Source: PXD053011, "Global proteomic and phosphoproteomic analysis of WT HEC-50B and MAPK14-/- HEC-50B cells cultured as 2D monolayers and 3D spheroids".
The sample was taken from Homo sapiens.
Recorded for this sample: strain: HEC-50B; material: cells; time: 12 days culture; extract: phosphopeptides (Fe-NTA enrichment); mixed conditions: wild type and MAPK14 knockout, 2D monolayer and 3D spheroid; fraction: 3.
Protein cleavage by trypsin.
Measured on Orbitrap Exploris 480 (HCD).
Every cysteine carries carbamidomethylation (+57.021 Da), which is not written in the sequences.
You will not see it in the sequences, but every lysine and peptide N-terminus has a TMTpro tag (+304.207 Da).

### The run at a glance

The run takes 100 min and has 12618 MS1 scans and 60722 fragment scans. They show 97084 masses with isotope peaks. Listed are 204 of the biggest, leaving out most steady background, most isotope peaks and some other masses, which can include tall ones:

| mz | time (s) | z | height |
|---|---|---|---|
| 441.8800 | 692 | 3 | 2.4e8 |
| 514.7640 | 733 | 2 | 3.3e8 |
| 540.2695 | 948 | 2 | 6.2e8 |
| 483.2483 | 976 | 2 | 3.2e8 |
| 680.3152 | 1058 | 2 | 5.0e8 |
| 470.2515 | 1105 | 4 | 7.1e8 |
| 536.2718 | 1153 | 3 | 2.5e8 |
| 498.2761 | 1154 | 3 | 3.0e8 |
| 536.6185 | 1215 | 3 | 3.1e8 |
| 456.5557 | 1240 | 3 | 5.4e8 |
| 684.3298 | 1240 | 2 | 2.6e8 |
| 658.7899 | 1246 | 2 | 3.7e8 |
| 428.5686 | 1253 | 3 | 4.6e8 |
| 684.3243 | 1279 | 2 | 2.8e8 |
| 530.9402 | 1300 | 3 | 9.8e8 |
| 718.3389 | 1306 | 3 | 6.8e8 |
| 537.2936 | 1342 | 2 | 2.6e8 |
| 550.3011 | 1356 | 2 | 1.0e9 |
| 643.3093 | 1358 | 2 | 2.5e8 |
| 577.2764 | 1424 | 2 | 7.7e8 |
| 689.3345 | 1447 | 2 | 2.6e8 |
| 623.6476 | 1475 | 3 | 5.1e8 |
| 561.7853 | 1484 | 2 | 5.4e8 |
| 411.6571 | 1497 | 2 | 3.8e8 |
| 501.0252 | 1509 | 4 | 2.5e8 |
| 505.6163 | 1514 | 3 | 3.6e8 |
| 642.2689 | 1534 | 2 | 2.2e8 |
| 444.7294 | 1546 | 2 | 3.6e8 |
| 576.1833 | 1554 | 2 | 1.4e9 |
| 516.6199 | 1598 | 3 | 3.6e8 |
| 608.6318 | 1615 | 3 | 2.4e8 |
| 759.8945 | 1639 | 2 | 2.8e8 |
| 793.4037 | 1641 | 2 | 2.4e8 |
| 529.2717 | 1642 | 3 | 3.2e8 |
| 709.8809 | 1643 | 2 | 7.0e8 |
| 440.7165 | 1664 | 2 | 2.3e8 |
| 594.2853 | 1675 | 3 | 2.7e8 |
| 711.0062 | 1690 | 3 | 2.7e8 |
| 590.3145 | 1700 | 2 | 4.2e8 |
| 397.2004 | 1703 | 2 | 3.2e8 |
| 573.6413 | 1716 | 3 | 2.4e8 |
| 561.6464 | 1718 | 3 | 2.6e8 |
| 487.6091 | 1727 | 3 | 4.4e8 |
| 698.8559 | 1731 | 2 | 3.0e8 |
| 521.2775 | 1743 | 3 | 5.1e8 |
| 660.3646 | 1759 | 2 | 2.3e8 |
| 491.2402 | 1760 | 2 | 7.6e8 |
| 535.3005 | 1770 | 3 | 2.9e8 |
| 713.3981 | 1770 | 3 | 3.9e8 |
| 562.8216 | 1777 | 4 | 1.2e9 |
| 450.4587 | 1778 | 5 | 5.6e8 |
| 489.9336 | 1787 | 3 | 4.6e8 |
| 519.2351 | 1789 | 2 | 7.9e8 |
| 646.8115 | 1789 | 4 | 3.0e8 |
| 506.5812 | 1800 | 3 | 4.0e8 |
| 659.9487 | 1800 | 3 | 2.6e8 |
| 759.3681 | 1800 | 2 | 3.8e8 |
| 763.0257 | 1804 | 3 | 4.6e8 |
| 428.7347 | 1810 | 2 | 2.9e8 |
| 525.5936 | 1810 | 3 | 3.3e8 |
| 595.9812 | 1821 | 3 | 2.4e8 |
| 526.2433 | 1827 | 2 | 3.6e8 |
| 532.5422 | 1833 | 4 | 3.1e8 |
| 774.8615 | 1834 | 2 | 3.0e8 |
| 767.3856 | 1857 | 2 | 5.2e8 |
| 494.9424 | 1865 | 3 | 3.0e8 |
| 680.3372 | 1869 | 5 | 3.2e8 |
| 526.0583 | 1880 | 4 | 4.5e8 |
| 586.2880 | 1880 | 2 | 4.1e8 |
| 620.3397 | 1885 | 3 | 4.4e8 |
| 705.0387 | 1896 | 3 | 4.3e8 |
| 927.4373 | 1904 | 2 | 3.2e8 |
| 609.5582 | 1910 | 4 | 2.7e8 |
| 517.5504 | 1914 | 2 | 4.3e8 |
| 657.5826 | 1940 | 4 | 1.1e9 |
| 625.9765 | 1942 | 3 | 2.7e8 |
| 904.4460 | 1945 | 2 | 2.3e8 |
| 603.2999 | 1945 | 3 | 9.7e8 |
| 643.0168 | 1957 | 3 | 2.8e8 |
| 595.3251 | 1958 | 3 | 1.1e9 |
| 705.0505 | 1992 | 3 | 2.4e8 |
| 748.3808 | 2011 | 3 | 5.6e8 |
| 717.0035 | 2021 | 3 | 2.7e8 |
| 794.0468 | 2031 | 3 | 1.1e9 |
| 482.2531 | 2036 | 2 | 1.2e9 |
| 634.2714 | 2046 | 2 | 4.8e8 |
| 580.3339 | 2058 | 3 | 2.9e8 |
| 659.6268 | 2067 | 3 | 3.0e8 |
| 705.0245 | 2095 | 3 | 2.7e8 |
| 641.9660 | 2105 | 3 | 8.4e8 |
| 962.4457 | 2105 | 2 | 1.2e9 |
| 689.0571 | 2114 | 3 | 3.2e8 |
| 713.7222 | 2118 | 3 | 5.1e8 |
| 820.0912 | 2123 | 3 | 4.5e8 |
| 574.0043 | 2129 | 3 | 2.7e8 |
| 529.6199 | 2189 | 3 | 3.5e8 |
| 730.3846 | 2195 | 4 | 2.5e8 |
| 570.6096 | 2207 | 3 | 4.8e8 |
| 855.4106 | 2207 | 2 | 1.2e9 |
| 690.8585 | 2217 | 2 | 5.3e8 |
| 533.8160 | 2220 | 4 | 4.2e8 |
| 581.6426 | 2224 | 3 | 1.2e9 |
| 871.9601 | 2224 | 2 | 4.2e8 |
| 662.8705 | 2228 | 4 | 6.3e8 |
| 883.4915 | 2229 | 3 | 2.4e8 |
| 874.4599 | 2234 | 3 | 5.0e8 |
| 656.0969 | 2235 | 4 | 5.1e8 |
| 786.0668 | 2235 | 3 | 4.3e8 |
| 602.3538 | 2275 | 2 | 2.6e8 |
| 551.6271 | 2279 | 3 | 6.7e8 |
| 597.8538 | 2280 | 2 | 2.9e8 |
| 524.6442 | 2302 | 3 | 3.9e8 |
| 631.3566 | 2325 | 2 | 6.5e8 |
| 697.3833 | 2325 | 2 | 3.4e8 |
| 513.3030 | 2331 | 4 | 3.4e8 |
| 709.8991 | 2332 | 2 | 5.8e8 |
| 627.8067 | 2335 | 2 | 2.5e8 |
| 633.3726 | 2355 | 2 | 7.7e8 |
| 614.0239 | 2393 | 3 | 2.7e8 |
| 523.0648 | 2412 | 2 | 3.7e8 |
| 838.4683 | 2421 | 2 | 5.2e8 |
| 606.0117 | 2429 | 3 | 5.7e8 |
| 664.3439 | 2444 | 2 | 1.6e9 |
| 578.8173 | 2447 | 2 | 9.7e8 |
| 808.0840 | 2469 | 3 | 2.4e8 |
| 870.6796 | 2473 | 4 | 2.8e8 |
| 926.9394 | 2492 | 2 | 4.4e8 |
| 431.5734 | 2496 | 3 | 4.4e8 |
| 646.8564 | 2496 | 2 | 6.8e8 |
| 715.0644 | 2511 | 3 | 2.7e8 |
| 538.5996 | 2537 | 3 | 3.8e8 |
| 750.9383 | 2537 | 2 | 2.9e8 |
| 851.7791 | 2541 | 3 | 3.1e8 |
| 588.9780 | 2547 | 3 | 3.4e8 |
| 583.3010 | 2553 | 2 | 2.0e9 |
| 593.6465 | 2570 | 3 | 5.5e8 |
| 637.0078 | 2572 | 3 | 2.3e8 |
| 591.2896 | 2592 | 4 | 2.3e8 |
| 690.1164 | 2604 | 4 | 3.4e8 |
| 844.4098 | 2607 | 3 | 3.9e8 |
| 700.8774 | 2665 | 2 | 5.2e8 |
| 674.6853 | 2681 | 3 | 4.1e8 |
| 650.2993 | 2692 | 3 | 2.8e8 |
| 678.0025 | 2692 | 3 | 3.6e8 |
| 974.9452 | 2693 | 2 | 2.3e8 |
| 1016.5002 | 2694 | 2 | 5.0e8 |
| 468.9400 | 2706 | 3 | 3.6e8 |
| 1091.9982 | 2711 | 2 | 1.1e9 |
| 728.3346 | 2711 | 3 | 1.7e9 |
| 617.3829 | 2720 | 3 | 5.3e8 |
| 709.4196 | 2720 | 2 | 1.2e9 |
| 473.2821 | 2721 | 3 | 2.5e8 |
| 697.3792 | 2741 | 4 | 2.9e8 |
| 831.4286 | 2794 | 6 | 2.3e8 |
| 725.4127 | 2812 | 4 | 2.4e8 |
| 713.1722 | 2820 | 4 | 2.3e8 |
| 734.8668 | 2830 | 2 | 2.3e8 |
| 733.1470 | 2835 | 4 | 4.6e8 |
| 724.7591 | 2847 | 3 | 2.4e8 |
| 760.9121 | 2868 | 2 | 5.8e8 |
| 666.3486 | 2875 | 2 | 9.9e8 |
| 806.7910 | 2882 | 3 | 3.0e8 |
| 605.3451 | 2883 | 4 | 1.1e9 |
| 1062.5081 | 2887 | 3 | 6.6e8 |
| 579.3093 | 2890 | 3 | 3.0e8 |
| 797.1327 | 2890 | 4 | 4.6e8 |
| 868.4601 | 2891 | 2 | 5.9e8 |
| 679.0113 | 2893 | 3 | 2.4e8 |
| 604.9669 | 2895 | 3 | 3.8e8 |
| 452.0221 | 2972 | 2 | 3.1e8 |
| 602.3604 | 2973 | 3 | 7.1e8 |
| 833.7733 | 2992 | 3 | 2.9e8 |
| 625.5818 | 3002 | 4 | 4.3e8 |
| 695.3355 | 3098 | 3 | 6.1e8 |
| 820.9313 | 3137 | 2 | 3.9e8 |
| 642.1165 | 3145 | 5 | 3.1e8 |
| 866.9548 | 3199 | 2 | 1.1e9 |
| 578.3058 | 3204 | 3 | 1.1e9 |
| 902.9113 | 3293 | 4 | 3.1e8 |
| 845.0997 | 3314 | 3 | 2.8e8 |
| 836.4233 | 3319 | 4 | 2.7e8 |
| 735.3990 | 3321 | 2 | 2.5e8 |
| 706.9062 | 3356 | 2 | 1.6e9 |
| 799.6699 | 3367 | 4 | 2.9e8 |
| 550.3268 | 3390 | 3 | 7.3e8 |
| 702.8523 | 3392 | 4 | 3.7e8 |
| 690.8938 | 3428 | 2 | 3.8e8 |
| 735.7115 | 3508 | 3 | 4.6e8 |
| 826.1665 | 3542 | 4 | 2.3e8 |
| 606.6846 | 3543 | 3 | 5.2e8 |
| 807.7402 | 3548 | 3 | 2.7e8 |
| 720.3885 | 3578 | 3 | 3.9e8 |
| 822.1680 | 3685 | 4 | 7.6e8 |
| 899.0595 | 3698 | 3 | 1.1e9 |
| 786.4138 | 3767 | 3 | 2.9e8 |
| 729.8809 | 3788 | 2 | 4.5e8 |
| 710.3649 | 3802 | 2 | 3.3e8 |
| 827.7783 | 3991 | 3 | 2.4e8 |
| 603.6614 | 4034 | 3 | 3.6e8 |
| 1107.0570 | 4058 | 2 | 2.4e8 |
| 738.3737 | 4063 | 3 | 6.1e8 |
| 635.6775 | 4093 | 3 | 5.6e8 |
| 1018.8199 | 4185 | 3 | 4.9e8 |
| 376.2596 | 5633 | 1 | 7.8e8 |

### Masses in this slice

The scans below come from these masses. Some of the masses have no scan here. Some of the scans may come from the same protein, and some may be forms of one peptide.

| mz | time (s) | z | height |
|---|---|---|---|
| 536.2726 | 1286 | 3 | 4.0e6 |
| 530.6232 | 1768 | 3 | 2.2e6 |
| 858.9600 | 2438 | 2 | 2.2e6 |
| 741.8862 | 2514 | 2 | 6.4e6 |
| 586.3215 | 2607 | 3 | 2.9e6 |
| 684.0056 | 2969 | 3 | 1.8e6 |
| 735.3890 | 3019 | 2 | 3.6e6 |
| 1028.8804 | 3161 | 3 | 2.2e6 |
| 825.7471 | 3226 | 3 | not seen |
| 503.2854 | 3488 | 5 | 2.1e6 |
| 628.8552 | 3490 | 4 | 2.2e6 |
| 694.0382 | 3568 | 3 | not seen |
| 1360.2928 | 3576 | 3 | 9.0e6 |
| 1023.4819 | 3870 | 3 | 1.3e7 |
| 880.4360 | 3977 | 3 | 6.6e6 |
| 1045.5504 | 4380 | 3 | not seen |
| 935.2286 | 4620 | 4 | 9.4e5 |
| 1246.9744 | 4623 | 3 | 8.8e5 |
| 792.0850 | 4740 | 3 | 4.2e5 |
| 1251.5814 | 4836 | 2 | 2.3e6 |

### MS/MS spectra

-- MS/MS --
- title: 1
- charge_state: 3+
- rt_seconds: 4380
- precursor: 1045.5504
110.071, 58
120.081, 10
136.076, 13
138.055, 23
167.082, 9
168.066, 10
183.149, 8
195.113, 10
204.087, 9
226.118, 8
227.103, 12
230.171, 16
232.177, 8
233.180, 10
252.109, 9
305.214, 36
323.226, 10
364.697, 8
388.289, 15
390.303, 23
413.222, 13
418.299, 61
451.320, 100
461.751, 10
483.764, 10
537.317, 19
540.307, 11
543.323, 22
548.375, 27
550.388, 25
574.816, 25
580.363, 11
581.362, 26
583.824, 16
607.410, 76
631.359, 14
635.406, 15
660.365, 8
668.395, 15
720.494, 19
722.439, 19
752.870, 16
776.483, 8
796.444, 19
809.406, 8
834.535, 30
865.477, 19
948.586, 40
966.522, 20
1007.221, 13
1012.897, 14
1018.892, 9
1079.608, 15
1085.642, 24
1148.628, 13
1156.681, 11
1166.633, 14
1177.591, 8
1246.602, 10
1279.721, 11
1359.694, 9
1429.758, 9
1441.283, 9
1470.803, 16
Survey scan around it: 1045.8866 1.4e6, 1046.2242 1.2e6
Peak identities: y1 at 451.320, y2 at 550.388, y3 at 607.410, y4 at 720.494, y5 at 834.535, y6 at 948.586, y7 at 1085.642, y7(2+) at 543.323, y8 at 1156.681, y11 at 1470.803, b1 at 418.299, b2 at 581.362, b3 at 668.395, b4 at 796.444, b7 at 1177.591, b5-H3PO4 at 865.477, b6-H3PO4 at 966.522, b7-H3PO4 at 1079.608, b8-H3PO4 at 1166.633, b8-H2O at 1246.602, b9-H3PO4 at 1279.721, b9-H2O at 1359.694, a1 at 390.303, precursor-H3PO4(3+) at 1012.897, HN internal at 252.109, imm(H) at 110.071, imm(Y) at 136.076, whole tag at 305.214
Best hit: IYSQS[Phospho]TLSLSTVANEAHNNLGVK
Confidence in the match: 0.75
Alternative assignments: IYSQST[Phospho]LSLSTVANEAHNNLGVK, probability 0.25
The fragments leave the site open.
Source protein: Calmodulin-regulated spectrin-associated protein 3 (CAMSAP3, Q9P1Y5)

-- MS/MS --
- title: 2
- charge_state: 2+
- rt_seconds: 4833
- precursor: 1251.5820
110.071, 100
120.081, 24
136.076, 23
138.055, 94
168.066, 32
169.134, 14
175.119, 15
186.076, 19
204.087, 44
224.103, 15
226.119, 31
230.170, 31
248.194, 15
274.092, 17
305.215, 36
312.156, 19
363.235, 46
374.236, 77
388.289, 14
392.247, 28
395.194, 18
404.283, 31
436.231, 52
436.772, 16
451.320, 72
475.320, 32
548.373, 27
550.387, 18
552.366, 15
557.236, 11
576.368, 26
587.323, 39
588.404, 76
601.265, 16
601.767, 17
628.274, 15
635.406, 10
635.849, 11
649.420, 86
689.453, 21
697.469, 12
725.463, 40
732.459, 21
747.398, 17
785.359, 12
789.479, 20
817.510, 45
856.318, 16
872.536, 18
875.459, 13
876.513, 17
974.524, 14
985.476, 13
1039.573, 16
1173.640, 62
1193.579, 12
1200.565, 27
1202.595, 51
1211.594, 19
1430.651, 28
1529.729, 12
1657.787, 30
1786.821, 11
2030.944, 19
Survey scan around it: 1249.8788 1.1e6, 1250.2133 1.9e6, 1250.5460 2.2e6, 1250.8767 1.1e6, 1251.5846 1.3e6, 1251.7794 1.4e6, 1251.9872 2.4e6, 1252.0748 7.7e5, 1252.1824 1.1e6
Peak identities: y1 at 175.119, y3 at 436.231, y6 at 785.359, y8 at 985.476, y10 at 1200.565, y12 at 1430.651, y13 at 1529.729, y15 at 1657.787, y16 at 1786.821, y18 at 2030.944, b4-H3PO4 at 747.398, b6-H3PO4 at 875.459, b7-H3PO4 at 974.524, precursor-H3PO4(2+) at 1202.595, imm(F) at 120.081, whole tag at 305.215
Best hit: S[Phospho]PFEGAVTESQSLFSDNFR
Confidence in the match: 0.99
Source protein: CCR4-NOT transcription complex subunit 4 (CNOT4, O95628)

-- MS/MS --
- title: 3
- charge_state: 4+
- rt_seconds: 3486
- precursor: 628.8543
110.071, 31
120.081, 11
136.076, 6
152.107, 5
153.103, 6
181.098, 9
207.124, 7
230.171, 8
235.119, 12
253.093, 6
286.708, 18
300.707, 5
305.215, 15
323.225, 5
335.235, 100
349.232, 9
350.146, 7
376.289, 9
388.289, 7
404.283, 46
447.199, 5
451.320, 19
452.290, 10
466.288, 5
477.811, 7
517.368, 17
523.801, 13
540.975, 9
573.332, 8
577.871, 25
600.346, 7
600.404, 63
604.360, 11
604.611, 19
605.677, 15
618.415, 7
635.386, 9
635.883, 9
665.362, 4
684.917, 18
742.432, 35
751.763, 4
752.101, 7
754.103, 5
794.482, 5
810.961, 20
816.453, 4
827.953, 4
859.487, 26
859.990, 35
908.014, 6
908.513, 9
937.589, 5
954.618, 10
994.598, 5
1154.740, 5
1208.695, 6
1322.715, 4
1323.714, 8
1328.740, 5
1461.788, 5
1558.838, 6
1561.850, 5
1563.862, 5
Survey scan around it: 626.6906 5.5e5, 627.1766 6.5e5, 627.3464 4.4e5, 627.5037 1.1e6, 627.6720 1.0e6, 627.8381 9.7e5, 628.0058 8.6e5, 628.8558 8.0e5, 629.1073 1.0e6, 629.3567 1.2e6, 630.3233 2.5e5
Peak identities: y1 at 451.320, y5 at 954.618, y5(2+) at 477.811, y7 at 1154.740, y7(2+) at 577.871, y8(2+) at 635.386, y9(2+) at 684.917, y10(2+) at 742.432, y11(2+) at 810.961, y11(3+) at 540.975, y12(2+) at 859.487, y12(3+) at 573.332, y13(2+) at 908.014, y13(3+) at 605.677, b1 at 404.283, b2 at 517.368, y5-NH3 at 937.589, b3-H3PO4 at 600.404, b6-H3PO4(2+) at 466.288, b7-H3PO4(2+) at 523.801, a1 at 376.289, precursor-H3PO4(4+) at 604.360, PH-CO internal at 207.124, PH internal at 235.119, HD internal at 253.093, PHD internal at 350.146, PPHD internal at 447.199, imm(H) at 110.071, whole tag at 305.215, precursor-H3PO4(4+) isotope at 604.611, y8(2+) isotope at 635.883, y12(2+) isotope at 859.990, y13(2+) isotope at 908.513
Best hit: VLT[Phospho]PPHDVDSLPHLRK
Confidence in the match: 0.99
Source protein: Calmodulin-regulated spectrin-associated protein 3 (CAMSAP3, Q9P1Y5)

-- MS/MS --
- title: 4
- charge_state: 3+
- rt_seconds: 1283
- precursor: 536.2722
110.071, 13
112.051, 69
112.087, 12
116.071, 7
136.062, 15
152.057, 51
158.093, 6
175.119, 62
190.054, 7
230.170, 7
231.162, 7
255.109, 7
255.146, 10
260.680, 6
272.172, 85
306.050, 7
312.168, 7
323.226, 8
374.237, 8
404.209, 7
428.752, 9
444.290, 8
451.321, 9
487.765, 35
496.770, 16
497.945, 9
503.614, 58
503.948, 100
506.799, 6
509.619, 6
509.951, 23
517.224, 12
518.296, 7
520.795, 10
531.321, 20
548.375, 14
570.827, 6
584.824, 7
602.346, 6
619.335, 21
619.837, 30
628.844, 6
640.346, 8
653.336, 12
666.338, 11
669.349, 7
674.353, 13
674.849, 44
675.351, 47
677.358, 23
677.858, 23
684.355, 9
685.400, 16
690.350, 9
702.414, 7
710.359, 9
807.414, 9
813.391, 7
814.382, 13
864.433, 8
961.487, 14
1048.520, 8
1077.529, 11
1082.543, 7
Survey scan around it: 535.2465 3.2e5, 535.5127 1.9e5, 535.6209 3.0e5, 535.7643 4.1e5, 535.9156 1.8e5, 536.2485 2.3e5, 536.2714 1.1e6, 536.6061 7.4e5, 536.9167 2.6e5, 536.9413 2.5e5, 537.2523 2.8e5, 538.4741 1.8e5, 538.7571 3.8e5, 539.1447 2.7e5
Peak identities: y1 at 175.119, y2 at 272.172, b1(2+) at 231.162, b6(2+) at 428.752, b8(2+) at 520.795, b9(2+) at 584.824, y1-NH3 at 158.093, y2-NH3 at 255.146, y6-H3PO4 at 653.336, y7-H3PO4 at 710.359, y8-H3PO4 at 807.414, y8-H3PO4(2+) at 404.209, y9-H3PO4 at 864.433, y10-H3PO4 at 961.487, y11-H3PO4 at 1048.520, b2-NH3 at 531.321, b4-NH3 at 685.400, b10-H3PO4(2+) at 619.335, precursor-H3PO4(3+) at 503.614, imm(R-NH3) at 112.087, precursor-H3PO4(3+) isotope at 503.948, b10-H3PO4(2+) isotope at 619.837
Best hit: RSPGPGPSQS[Phospho]PR
Confidence in the match: 0.99
Source protein: Calmodulin-regulated spectrin-associated protein 3 (CAMSAP3, Q9P1Y5)

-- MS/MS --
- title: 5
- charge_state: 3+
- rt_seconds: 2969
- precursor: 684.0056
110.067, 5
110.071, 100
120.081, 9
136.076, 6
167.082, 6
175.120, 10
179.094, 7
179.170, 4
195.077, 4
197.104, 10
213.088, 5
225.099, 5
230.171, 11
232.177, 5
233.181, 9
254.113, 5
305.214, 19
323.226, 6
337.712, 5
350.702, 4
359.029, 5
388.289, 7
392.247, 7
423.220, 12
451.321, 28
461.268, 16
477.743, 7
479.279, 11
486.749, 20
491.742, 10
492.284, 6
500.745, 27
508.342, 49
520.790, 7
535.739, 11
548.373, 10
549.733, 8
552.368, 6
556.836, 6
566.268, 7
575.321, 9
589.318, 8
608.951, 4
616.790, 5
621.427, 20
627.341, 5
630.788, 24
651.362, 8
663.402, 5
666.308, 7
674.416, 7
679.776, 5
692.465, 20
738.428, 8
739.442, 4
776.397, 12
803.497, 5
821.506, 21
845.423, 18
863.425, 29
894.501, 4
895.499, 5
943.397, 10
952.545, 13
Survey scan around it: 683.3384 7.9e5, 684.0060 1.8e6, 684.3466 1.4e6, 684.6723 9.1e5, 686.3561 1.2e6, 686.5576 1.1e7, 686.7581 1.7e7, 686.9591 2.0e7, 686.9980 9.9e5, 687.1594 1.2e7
Peak identities: y1 at 451.321, y2 at 508.342, y3 at 621.427, y4 at 692.465, y5 at 821.506, y6 at 952.545, b1 at 392.247, b2 at 479.279, b7(2+) at 549.733, b9(2+) at 679.776, y5-H2O at 803.497, b2-H2O at 461.268, b5-H3PO4 at 776.397, b6-H3PO4 at 863.425, b6-H2O at 943.397, b7-H3PO4(2+) at 500.745, b8-H3PO4(2+) at 566.268, b9-H3PO4(2+) at 630.788, b10-H3PO4(2+) at 666.308, SH-CO internal at 197.104, SH internal at 225.099, imm(H) at 110.071, whole tag at 305.214
Best hit: SSPS[Phospho]MSHMEALGK
Confidence in the match: 0.65
Alternative assignments: SS[Phospho]PSMSHMEALGK, probability 0.25; SSPSMS[Phospho]HMEALGK, probability 0.05
The fragments leave the site open.
Source protein: Calmodulin-regulated spectrin-associated protein 3 (CAMSAP3, Q9P1Y5)

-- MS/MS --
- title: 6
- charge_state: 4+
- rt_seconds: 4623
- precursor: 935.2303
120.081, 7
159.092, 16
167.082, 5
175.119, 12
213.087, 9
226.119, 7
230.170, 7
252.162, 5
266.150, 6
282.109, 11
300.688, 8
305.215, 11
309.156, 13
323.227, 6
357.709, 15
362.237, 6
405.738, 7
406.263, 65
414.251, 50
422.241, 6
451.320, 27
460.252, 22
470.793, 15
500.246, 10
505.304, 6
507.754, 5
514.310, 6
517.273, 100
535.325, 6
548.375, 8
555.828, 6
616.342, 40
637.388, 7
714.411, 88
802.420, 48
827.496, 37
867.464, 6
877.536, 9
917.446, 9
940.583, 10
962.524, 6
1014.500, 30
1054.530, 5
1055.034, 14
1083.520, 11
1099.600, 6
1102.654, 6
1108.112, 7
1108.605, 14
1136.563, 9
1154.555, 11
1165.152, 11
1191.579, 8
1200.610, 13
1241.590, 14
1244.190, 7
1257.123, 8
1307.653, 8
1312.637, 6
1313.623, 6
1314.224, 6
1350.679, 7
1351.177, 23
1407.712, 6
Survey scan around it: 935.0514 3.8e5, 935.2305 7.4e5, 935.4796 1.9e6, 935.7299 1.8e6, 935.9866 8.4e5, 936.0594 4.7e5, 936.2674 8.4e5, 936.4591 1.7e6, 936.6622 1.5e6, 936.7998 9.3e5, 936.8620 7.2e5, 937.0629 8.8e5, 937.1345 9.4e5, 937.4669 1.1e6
Peak identities: y1 at 175.119, y4 at 460.252, y5 at 517.273, y6 at 616.342, y7 at 802.420, y8 at 917.446, y9 at 1014.500, y9(2+) at 507.754, b1 at 406.263, b4 at 714.411, b5 at 827.496, b6 at 940.583, b18(2+) at 1108.112, y5-NH3 at 500.246, y10-H3PO4 at 1083.520, y11-H3PO4 at 1154.555, y12-H3PO4 at 1241.590, y13-H3PO4 at 1312.637, y21-H3PO4(2+) at 1054.530, y26-H3PO4(2+) at 1350.679, b18-NH3(2+) at 1099.600, PD internal at 213.087, PPN internal at 309.156, PPNL internal at 422.241, PPNLL internal at 535.325, imm(W) at 159.092, whole tag at 305.215, b18(2+) isotope at 1108.605
Best hit: TPPNLLSTLQYPRPSSGTLASAS[Phospho]PDWVGPSTR
Confidence in the match: 0.98
Source protein: Disabled homolog 2-interacting protein (DAB2IP, Q5VWQ8)

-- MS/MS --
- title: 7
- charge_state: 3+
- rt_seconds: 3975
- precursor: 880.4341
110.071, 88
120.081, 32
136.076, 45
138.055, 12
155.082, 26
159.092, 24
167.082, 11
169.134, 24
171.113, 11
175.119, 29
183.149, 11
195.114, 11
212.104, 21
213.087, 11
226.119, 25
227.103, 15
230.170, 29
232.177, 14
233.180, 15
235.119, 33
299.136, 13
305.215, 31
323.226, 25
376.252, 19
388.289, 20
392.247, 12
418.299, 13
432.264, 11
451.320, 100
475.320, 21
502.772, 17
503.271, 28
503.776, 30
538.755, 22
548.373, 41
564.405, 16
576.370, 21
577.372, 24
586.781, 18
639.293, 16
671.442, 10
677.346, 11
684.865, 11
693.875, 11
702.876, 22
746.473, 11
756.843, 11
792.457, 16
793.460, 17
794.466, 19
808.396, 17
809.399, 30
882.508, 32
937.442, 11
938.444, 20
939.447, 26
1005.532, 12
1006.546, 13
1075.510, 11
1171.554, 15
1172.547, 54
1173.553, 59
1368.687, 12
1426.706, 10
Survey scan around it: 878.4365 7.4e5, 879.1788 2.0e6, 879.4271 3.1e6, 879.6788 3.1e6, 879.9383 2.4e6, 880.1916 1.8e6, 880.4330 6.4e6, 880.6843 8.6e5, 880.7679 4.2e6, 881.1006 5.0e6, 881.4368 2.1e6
Peak identities: y1 at 175.119, y7 at 808.396, y8 at 937.442, y10 at 1171.554, b1 at 376.252, b2 at 475.320, b3 at 576.370, b5-H3PO4 at 792.457, a3 at 548.373, imm(H) at 110.071, imm(F) at 120.081, imm(Y) at 136.076, whole tag at 305.215
Best hit: AVTFS[Phospho]PDLGPVPHEGLGEYNR
Confidence in the match: 0.90
Source protein: Calmodulin-regulated spectrin-associated protein 3 (CAMSAP3, Q9P1Y5)

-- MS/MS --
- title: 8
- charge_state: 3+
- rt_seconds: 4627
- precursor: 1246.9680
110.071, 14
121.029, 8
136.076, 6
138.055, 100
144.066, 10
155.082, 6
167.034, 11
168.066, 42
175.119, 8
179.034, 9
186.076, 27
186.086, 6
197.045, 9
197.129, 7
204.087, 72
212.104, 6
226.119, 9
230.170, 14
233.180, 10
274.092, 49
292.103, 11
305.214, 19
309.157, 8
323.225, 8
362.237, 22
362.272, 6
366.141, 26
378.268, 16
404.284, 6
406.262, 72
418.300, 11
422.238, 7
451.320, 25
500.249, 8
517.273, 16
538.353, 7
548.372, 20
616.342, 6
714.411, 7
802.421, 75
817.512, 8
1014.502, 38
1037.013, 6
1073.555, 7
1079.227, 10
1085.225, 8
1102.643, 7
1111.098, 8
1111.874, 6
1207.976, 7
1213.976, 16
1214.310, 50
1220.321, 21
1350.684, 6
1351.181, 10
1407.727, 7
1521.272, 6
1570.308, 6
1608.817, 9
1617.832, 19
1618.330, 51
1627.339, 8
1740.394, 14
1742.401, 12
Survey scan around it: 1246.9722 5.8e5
Peak identities: y1 at 175.119, y5 at 517.273, y6 at 616.342, y7 at 802.421, y9 at 1014.502, b1 at 406.262, b4 at 714.411, y5-NH3 at 500.249, y26-H3PO4(2+) at 1350.684, y31-H3PO4(2+) at 1617.832, a1 at 378.268, precursor-H3PO4(3+) at 1213.976, PPN internal at 309.157, PPNL internal at 422.238, imm(Y) at 136.076, whole tag at 305.214, precursor-H3PO4(3+) isotope at 1214.310, y26-H3PO4(2+) isotope at 1351.181, y31-H3PO4(2+) isotope at 1618.330
Best hit: TPPNLLS[Phospho]TLQYPRPSSGTLASASPDWVGPSTR isolated at M+1
Confidence in the match: 0.45
Alternative assignments: TPPNLLSTLQYPRPSSGTLASAS[Phospho]PDWVGPSTR isolated at M+1, probability 0.25; TPPNLLST[Phospho]LQYPRPSSGTLASASPDWVGPSTR isolated at M+1, probability 0.10; something else, probability 0.20
The fragments leave the site open.
Source protein: Disabled homolog 2-interacting protein (DAB2IP, Q5VWQ8), if the peptide is right

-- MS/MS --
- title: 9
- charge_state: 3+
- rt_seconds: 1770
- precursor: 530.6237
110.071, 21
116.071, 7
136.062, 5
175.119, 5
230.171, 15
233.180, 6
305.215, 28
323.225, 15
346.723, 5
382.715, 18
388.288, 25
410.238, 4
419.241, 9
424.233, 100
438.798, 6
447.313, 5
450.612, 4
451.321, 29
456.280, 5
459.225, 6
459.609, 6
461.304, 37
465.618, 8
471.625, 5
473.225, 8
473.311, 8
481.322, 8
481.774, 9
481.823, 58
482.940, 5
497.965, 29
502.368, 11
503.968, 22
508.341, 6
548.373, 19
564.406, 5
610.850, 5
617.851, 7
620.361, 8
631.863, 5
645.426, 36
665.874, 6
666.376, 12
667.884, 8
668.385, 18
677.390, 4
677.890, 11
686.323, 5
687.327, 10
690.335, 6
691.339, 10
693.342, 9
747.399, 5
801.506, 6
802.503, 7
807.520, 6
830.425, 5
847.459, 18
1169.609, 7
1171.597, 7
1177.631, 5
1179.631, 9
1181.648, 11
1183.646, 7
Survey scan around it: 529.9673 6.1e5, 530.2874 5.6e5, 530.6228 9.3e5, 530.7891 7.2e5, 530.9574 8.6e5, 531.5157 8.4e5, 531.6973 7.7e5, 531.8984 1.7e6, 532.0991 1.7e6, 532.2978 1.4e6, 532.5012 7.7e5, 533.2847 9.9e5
Peak identities: y1 at 116.071, y2 at 548.373, y3 at 645.426, b4(2+) at 382.715, b5(2+) at 473.225, b4-NH3 at 747.399, b5-H3PO4 at 847.459, b5-H3PO4(2+) at 424.233, precursor-H3PO4(3+) at 497.965, whole tag at 305.215
Best hit: STRDT[Phospho]PKP
Confidence in the match: 0.95
Source protein: Ataxin-10 (ATXN10, Q9UBB4)

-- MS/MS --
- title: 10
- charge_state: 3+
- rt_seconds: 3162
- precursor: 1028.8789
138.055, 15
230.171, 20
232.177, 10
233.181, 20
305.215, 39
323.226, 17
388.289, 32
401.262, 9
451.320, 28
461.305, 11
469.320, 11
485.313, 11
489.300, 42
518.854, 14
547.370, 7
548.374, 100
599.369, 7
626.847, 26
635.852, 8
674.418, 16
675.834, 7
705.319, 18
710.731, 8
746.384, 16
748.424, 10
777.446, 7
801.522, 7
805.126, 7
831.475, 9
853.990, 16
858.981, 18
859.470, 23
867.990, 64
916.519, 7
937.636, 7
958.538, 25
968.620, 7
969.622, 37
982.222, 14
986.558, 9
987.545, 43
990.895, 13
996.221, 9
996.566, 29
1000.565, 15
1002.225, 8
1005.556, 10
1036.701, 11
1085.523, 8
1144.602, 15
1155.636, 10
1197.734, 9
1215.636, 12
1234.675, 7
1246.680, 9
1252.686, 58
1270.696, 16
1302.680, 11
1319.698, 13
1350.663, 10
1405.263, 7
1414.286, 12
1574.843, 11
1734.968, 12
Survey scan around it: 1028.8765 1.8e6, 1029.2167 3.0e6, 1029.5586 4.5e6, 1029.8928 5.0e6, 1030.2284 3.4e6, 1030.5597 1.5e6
Peak identities: y1 at 451.320, y2 at 548.374, y7 at 1085.523, y10 at 1350.663, y10(2+) at 675.834, b2 at 489.300, b4 at 746.384, b5 at 859.470, b6 at 958.538, b8 at 1144.602, b9 at 1215.636, b10 at 1302.680, b11 at 1734.968, b11(2+) at 867.990, b12(2+) at 916.519, b14(2+) at 1000.565, y4-H3PO4 at 674.418, y7-H3PO4 at 987.545, y9-H3PO4 at 1155.636, y10-H3PO4 at 1252.686, y10-H3PO4(2+) at 626.847, y14-H3PO4(2+) at 986.558, b11-H2O(2+) at 858.981, a2 at 461.305, a5 at 831.475, precursor-H3PO4(3+) at 996.221, whole tag at 305.215
Best hit: PSPCLVGEASKPPAPSEGS[Phospho]PK
Confidence in the match: 0.98
Source protein: Calmodulin-regulated spectrin-associated protein 3 (CAMSAP3, Q9P1Y5)

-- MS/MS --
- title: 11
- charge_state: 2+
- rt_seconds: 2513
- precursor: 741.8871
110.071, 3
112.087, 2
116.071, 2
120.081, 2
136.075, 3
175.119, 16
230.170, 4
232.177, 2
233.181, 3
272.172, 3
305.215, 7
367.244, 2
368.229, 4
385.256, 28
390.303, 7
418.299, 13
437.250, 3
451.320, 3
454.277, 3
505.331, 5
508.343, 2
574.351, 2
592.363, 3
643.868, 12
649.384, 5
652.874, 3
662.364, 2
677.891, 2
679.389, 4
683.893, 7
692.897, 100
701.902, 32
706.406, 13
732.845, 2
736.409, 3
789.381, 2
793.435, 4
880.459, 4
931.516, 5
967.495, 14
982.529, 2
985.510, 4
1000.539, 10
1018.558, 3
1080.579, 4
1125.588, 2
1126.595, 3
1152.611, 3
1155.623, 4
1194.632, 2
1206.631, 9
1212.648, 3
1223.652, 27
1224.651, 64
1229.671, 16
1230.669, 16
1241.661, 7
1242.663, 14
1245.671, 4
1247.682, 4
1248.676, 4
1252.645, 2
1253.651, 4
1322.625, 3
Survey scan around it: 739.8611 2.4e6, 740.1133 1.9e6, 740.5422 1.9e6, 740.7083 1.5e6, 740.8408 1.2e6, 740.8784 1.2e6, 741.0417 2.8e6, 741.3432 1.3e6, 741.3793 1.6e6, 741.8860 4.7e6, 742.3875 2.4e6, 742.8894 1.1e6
Peak identities: y1 at 175.119, y3 at 385.256, b1 at 418.299, b2 at 505.331, b3 at 592.363, b4 at 649.384, b5 at 706.406, b7 at 931.516, y3-H2O at 367.244, y3-NH3 at 368.229, y4-H3PO4 at 454.277, y6-H3PO4 at 679.389, y7-H3PO4 at 736.409, y8-H3PO4 at 793.435, y9-H3PO4 at 880.459, y10-H3PO4 at 967.495, b3-H2O at 574.351, b8-H3PO4 at 1000.539, a1 at 390.303, precursor-H3PO4(2+) at 692.897, imm(R-NH3) at 112.087, whole tag at 305.215
Best hit: LSSGGPQS[Phospho]PLR
Confidence in the match: 0.99
Source protein: Calmodulin-regulated spectrin-associated protein 3 (CAMSAP3, Q9P1Y5)

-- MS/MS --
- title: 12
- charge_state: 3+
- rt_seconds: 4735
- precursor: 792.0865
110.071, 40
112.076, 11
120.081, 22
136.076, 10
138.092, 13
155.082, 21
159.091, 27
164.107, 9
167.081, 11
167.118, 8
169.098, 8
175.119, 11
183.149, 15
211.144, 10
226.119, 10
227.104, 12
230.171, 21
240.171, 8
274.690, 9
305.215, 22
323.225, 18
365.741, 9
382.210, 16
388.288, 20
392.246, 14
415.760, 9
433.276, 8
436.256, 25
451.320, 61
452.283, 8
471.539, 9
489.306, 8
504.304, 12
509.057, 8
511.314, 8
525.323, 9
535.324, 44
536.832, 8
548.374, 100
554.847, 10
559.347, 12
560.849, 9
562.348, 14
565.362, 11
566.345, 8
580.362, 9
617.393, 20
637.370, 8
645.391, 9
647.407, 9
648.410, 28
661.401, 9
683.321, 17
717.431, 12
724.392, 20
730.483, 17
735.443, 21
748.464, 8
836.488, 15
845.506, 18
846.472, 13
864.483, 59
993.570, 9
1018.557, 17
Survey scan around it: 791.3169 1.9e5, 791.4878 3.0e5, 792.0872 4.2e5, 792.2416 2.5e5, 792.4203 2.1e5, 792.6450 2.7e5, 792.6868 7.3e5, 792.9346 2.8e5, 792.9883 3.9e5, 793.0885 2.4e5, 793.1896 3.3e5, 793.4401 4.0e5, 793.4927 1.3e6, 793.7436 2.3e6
Peak identities: y1 at 451.320, y2 at 548.374, y2(2+) at 274.690, b1 at 436.256, b2 at 535.324, b3 at 648.410, b4 at 735.443, b5 at 864.483, b7 at 1018.557, y3-H3PO4 at 617.393, y4-H3PO4 at 730.483, y4-H3PO4(2+) at 365.741, y5-H3PO4 at 845.506, b4-H2O at 717.431, b5-H2O at 846.472, a5 at 836.488, PG internal at 155.082, EP internal at 227.104, PGLN internal at 382.210, PGLNWD internal at 683.321, imm(W) at 159.091, whole tag at 305.215
Best hit: MVISEPGLNWDIS[Phospho]PK
Confidence in the match: 0.99
Source protein: Little elongation complex subunit 2 (ICE2, Q659A1)

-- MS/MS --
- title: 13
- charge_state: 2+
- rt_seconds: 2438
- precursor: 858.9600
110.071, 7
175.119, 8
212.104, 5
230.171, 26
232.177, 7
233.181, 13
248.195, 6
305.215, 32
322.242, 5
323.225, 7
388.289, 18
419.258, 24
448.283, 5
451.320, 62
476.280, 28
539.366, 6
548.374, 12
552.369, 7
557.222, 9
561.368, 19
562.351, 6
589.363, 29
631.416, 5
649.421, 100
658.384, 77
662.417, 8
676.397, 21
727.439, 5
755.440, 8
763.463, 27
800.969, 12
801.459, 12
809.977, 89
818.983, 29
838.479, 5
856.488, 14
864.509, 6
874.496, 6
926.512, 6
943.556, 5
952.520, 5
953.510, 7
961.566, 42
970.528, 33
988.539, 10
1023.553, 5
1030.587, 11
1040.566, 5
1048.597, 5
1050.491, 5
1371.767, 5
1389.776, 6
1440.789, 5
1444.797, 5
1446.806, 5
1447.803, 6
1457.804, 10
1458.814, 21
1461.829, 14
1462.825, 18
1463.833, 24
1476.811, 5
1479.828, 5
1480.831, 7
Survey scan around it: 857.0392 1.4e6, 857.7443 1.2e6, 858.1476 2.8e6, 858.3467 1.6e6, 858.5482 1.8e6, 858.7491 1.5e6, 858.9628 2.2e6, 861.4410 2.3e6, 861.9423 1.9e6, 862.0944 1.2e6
Peak identities: y1 at 451.320, y2 at 552.369, y3 at 649.421, y4 at 763.463, y5 at 864.509, y6 at 961.566, b1 at 419.258, b2 at 476.280, b3 at 589.363, y3-H2O at 631.416, y6-H2O at 943.556, y7-H3PO4 at 1030.587, b4-H3PO4 at 658.384, b5-H3PO4 at 755.440, b6-H3PO4 at 856.488, b7-H3PO4 at 970.528, b7-H2O at 1050.491, a2 at 448.283, a3 at 561.368, precursor-H3PO4(2+) at 809.977, NP internal at 212.104, whole tag at 305.215
Best hit: NGIS[Phospho]PTNPTK
Confidence in the match: 0.99
Source protein: Disabled homolog 2-interacting protein (DAB2IP, Q5VWQ8) (or a close relative)

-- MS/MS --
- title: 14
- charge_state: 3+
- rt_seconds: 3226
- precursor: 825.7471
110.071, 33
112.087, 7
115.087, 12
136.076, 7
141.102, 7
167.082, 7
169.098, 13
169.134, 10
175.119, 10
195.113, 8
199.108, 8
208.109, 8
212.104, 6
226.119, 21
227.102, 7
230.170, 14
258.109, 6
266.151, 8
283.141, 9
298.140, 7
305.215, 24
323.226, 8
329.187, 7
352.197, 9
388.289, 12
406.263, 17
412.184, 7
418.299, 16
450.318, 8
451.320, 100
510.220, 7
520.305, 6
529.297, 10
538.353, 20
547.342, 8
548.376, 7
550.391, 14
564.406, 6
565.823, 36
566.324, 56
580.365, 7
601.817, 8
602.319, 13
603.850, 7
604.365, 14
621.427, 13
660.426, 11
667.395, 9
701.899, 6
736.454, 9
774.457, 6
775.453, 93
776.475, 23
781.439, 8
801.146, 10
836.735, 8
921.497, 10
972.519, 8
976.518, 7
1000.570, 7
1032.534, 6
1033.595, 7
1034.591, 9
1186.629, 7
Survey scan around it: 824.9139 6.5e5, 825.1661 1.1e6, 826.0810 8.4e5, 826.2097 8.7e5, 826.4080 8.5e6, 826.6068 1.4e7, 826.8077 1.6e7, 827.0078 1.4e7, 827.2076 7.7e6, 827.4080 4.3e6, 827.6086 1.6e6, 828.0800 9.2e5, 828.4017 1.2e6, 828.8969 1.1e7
Peak identities: y1 at 451.320, y2 at 538.353, y3 at 667.395, y4 at 781.439, b1 at 418.299, b2 at 547.342, b3 at 660.426, b4 at 775.453, b6 at 1000.570, b8 at 1186.629, y6-H3PO4 at 921.497, GEA internal at 258.109, PQG internal at 283.141, PQGE internal at 412.184, whole tag at 305.215
Best hit: IELDPQGEAAQS[Phospho]ANESK
Confidence in the match: 0.99
Source protein: Ligand-dependent corepressor (LCOR, Q96JN0)

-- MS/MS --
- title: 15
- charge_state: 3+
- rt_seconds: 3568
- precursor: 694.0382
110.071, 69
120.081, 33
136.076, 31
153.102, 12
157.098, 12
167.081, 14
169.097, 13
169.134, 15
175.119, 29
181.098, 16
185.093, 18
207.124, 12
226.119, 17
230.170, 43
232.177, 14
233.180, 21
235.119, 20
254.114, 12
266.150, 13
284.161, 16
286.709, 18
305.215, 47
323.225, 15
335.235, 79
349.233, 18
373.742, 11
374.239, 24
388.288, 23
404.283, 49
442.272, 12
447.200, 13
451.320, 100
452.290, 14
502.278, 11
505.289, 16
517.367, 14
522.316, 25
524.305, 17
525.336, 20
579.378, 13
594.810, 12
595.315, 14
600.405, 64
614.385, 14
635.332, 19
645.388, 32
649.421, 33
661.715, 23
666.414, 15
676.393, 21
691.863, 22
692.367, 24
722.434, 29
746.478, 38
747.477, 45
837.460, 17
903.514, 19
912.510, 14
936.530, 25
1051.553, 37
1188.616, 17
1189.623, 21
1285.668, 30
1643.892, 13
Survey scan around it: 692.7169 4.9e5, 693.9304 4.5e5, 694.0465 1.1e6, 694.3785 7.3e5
Against scan 3, this peptide measures about 432.30 Da lighter. The peaks in common include scan 3's b1 and b2. Moved by the same mass, divided by the ion's charge: that scan's y5 to 522.316 (y4 here), y7 to 722.434 (y6 here), y11(2+) to 594.810 (y10(2+) here), y13(2+) to 691.863 (y12(2+) here).
Peak identities: y1 at 175.119, y4 at 522.316, y6 at 722.434, y7 at 837.460, y8 at 936.530, y9 at 1051.553, y10 at 1188.616, y10(2+) at 594.810, y11 at 1285.668, y12(2+) at 691.863, b1 at 404.283, b2 at 517.367, y4-NH3 at 505.289, b3-H3PO4 at 600.405, PPHD internal at 447.200, imm(H) at 110.071, whole tag at 305.215, y10(2+) isotope at 595.315, y12(2+) isotope at 692.367, y10 isotope at 1189.623
Best hit: VLT[Phospho]PPHDVDSLPHLR
Confidence in the match: 0.99
Source protein: Calmodulin-regulated spectrin-associated protein 3 (CAMSAP3, Q9P1Y5)

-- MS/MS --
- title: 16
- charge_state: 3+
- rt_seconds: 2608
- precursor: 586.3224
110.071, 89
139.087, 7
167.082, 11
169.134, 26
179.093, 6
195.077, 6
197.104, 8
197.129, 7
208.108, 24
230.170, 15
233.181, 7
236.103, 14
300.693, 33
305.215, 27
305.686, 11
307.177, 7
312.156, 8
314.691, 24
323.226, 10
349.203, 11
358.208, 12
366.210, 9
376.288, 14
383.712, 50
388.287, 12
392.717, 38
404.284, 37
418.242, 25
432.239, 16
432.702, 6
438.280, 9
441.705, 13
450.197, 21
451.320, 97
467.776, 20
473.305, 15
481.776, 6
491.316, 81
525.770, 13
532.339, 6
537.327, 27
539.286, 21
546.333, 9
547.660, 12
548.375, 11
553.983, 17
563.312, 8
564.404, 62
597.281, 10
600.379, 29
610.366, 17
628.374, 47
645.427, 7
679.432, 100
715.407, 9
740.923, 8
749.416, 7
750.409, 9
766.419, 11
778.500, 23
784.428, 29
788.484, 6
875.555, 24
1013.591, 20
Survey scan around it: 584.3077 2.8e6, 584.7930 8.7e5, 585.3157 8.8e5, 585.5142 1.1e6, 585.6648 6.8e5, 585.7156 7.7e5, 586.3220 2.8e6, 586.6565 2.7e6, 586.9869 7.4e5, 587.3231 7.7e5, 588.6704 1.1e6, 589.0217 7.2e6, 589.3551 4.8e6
Peak identities: y1 at 451.320, y2 at 564.404, y3 at 679.432, y4 at 778.500, y5 at 875.555, y5(2+) at 438.280, b1 at 404.284, b2 at 491.316, b3 at 628.374, b3(2+) at 314.691, b4 at 715.407, b4(2+) at 358.208, b5(2+) at 441.705, b8(2+) at 597.281, b2-H2O at 473.305, b3-H2O at 610.366, b3-H2O(2+) at 305.686, b4-H2O(2+) at 349.203, b5-H3PO4 at 784.428, b5-H3PO4(2+) at 392.717, b5-H2O(2+) at 432.702, a1 at 376.288, a3 at 600.379, PV-CO internal at 169.134, PV internal at 197.129, PVD internal at 312.156, imm(H) at 110.071, whole tag at 305.215
Best hit: VSHSS[Phospho]PVDLK
Confidence in the match: 0.98
Source protein: Ligand-dependent corepressor (LCOR, Q96JN0)

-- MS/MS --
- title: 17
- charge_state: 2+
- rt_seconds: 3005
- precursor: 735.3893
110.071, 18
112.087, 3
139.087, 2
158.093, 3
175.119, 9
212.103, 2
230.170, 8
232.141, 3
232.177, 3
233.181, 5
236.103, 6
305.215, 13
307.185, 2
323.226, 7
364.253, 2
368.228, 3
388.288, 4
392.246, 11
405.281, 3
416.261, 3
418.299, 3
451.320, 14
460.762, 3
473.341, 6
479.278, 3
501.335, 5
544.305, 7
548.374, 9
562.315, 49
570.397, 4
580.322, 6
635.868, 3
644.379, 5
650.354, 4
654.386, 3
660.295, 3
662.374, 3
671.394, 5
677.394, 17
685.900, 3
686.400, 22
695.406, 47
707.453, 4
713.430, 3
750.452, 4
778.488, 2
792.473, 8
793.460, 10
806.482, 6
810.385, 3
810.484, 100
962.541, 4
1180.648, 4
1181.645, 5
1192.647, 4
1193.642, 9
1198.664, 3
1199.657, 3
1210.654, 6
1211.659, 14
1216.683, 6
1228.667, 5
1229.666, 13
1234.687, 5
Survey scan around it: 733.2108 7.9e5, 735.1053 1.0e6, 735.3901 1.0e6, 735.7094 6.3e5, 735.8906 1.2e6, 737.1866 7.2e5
Peak identities: y1 at 175.119, y2 at 232.141, y4 at 416.261, y7 at 713.430, y8 at 810.484, b1 at 392.246, b2 at 479.278, b3 at 660.295, y1-NH3 at 158.093, y8-H2O at 792.473, y8-NH3 at 793.460, b3-H3PO4 at 562.315, a1 at 364.253, precursor-H3PO4(2+) at 686.400, imm(R-NH3) at 112.087, whole tag at 305.215
Best hit: SST[Phospho]PPLSALGR
Confidence in the match: 0.98
Source protein: Integrator complex subunit 1 (INTS1, Q8N201)

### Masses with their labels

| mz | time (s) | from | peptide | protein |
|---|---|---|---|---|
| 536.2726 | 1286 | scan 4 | RSPGPGPSQS[Phospho]PR | CAMSAP3 |
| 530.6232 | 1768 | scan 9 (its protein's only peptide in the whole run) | STRDT[Phospho]PKP | ATXN10 (rests on one peptide) |
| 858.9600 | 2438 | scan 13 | NGIS[Phospho]PTNPTK | DAB2IP (or a close relative) |
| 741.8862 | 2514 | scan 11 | LSSGGPQS[Phospho]PLR | CAMSAP3 |
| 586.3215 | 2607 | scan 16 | VSHSS[Phospho]PVDLK | LCOR |
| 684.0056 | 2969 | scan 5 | SSPS[Phospho]MSHMEALGK (site uncertain) | CAMSAP3 |
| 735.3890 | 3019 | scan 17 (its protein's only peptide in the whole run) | SST[Phospho]PPLSALGR | INTS1 (rests on one peptide) |
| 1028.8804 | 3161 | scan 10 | PSPCLVGEASKPPAPSEGS[Phospho]PK | CAMSAP3 |
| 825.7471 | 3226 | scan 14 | IELDPQGEAAQS[Phospho]ANESK | LCOR |
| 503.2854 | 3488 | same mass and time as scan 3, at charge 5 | VLT[Phospho]PPHDVDSLPHLRK | CAMSAP3 |
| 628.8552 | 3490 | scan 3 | VLT[Phospho]PPHDVDSLPHLRK | CAMSAP3 |
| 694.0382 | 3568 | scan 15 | VLT[Phospho]PPHDVDSLPHLR | CAMSAP3 |
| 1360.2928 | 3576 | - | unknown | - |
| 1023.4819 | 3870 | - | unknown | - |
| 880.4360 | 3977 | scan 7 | AVTFS[Phospho]PDLGPVPHEGLGEYNR | CAMSAP3 |
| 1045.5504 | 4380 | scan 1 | IYSQS[Phospho]TLSLSTVANEAHNNLGVK (site uncertain) | CAMSAP3 |
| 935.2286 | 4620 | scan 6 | TPPNLLSTLQYPRPSSGTLASAS[Phospho]PDWVGPSTR | DAB2IP |
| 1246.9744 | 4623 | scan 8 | TPPNLLS[Phospho]TLQYPRPSSGTLASASPDWVGPSTR isolated at M+1 (only a guess) | DAB2IP, if the peptide is right |
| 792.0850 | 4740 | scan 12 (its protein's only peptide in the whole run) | MVISEPGLNWDIS[Phospho]PK | ICE2 (rests on one peptide) |
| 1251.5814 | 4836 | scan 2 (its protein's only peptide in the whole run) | S[Phospho]PFEGAVTESQSLFSDNFR | CNOT4 (rests on one peptide) |

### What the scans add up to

- Scans 1, 3, 4, 5, 7, 10, 11 and 15: 8 peptides of Calmodulin-regulated spectrin-associated protein 3 (CAMSAP3, Q9P1Y5). These scans cover residues 361-371, 379-391, 529-549, 681-701, 768-779, 797-812 and 1044-1066 of its 1249 residues.
- Scans 6 and 13: 2 peptides of Disabled homolog 2-interacting protein (DAB2IP, Q5VWQ8). These scans cover residues 935-966 and 1165-1174 of its 1189 residues. 1 of the peptides could also come from a close relative. Scan 8 may belong here too.
- Scans 14 and 16: 2 peptides of Ligand-dependent corepressor (LCOR, Q96JN0). These scans cover residues 245-254 and 415-431 of its 433 residues.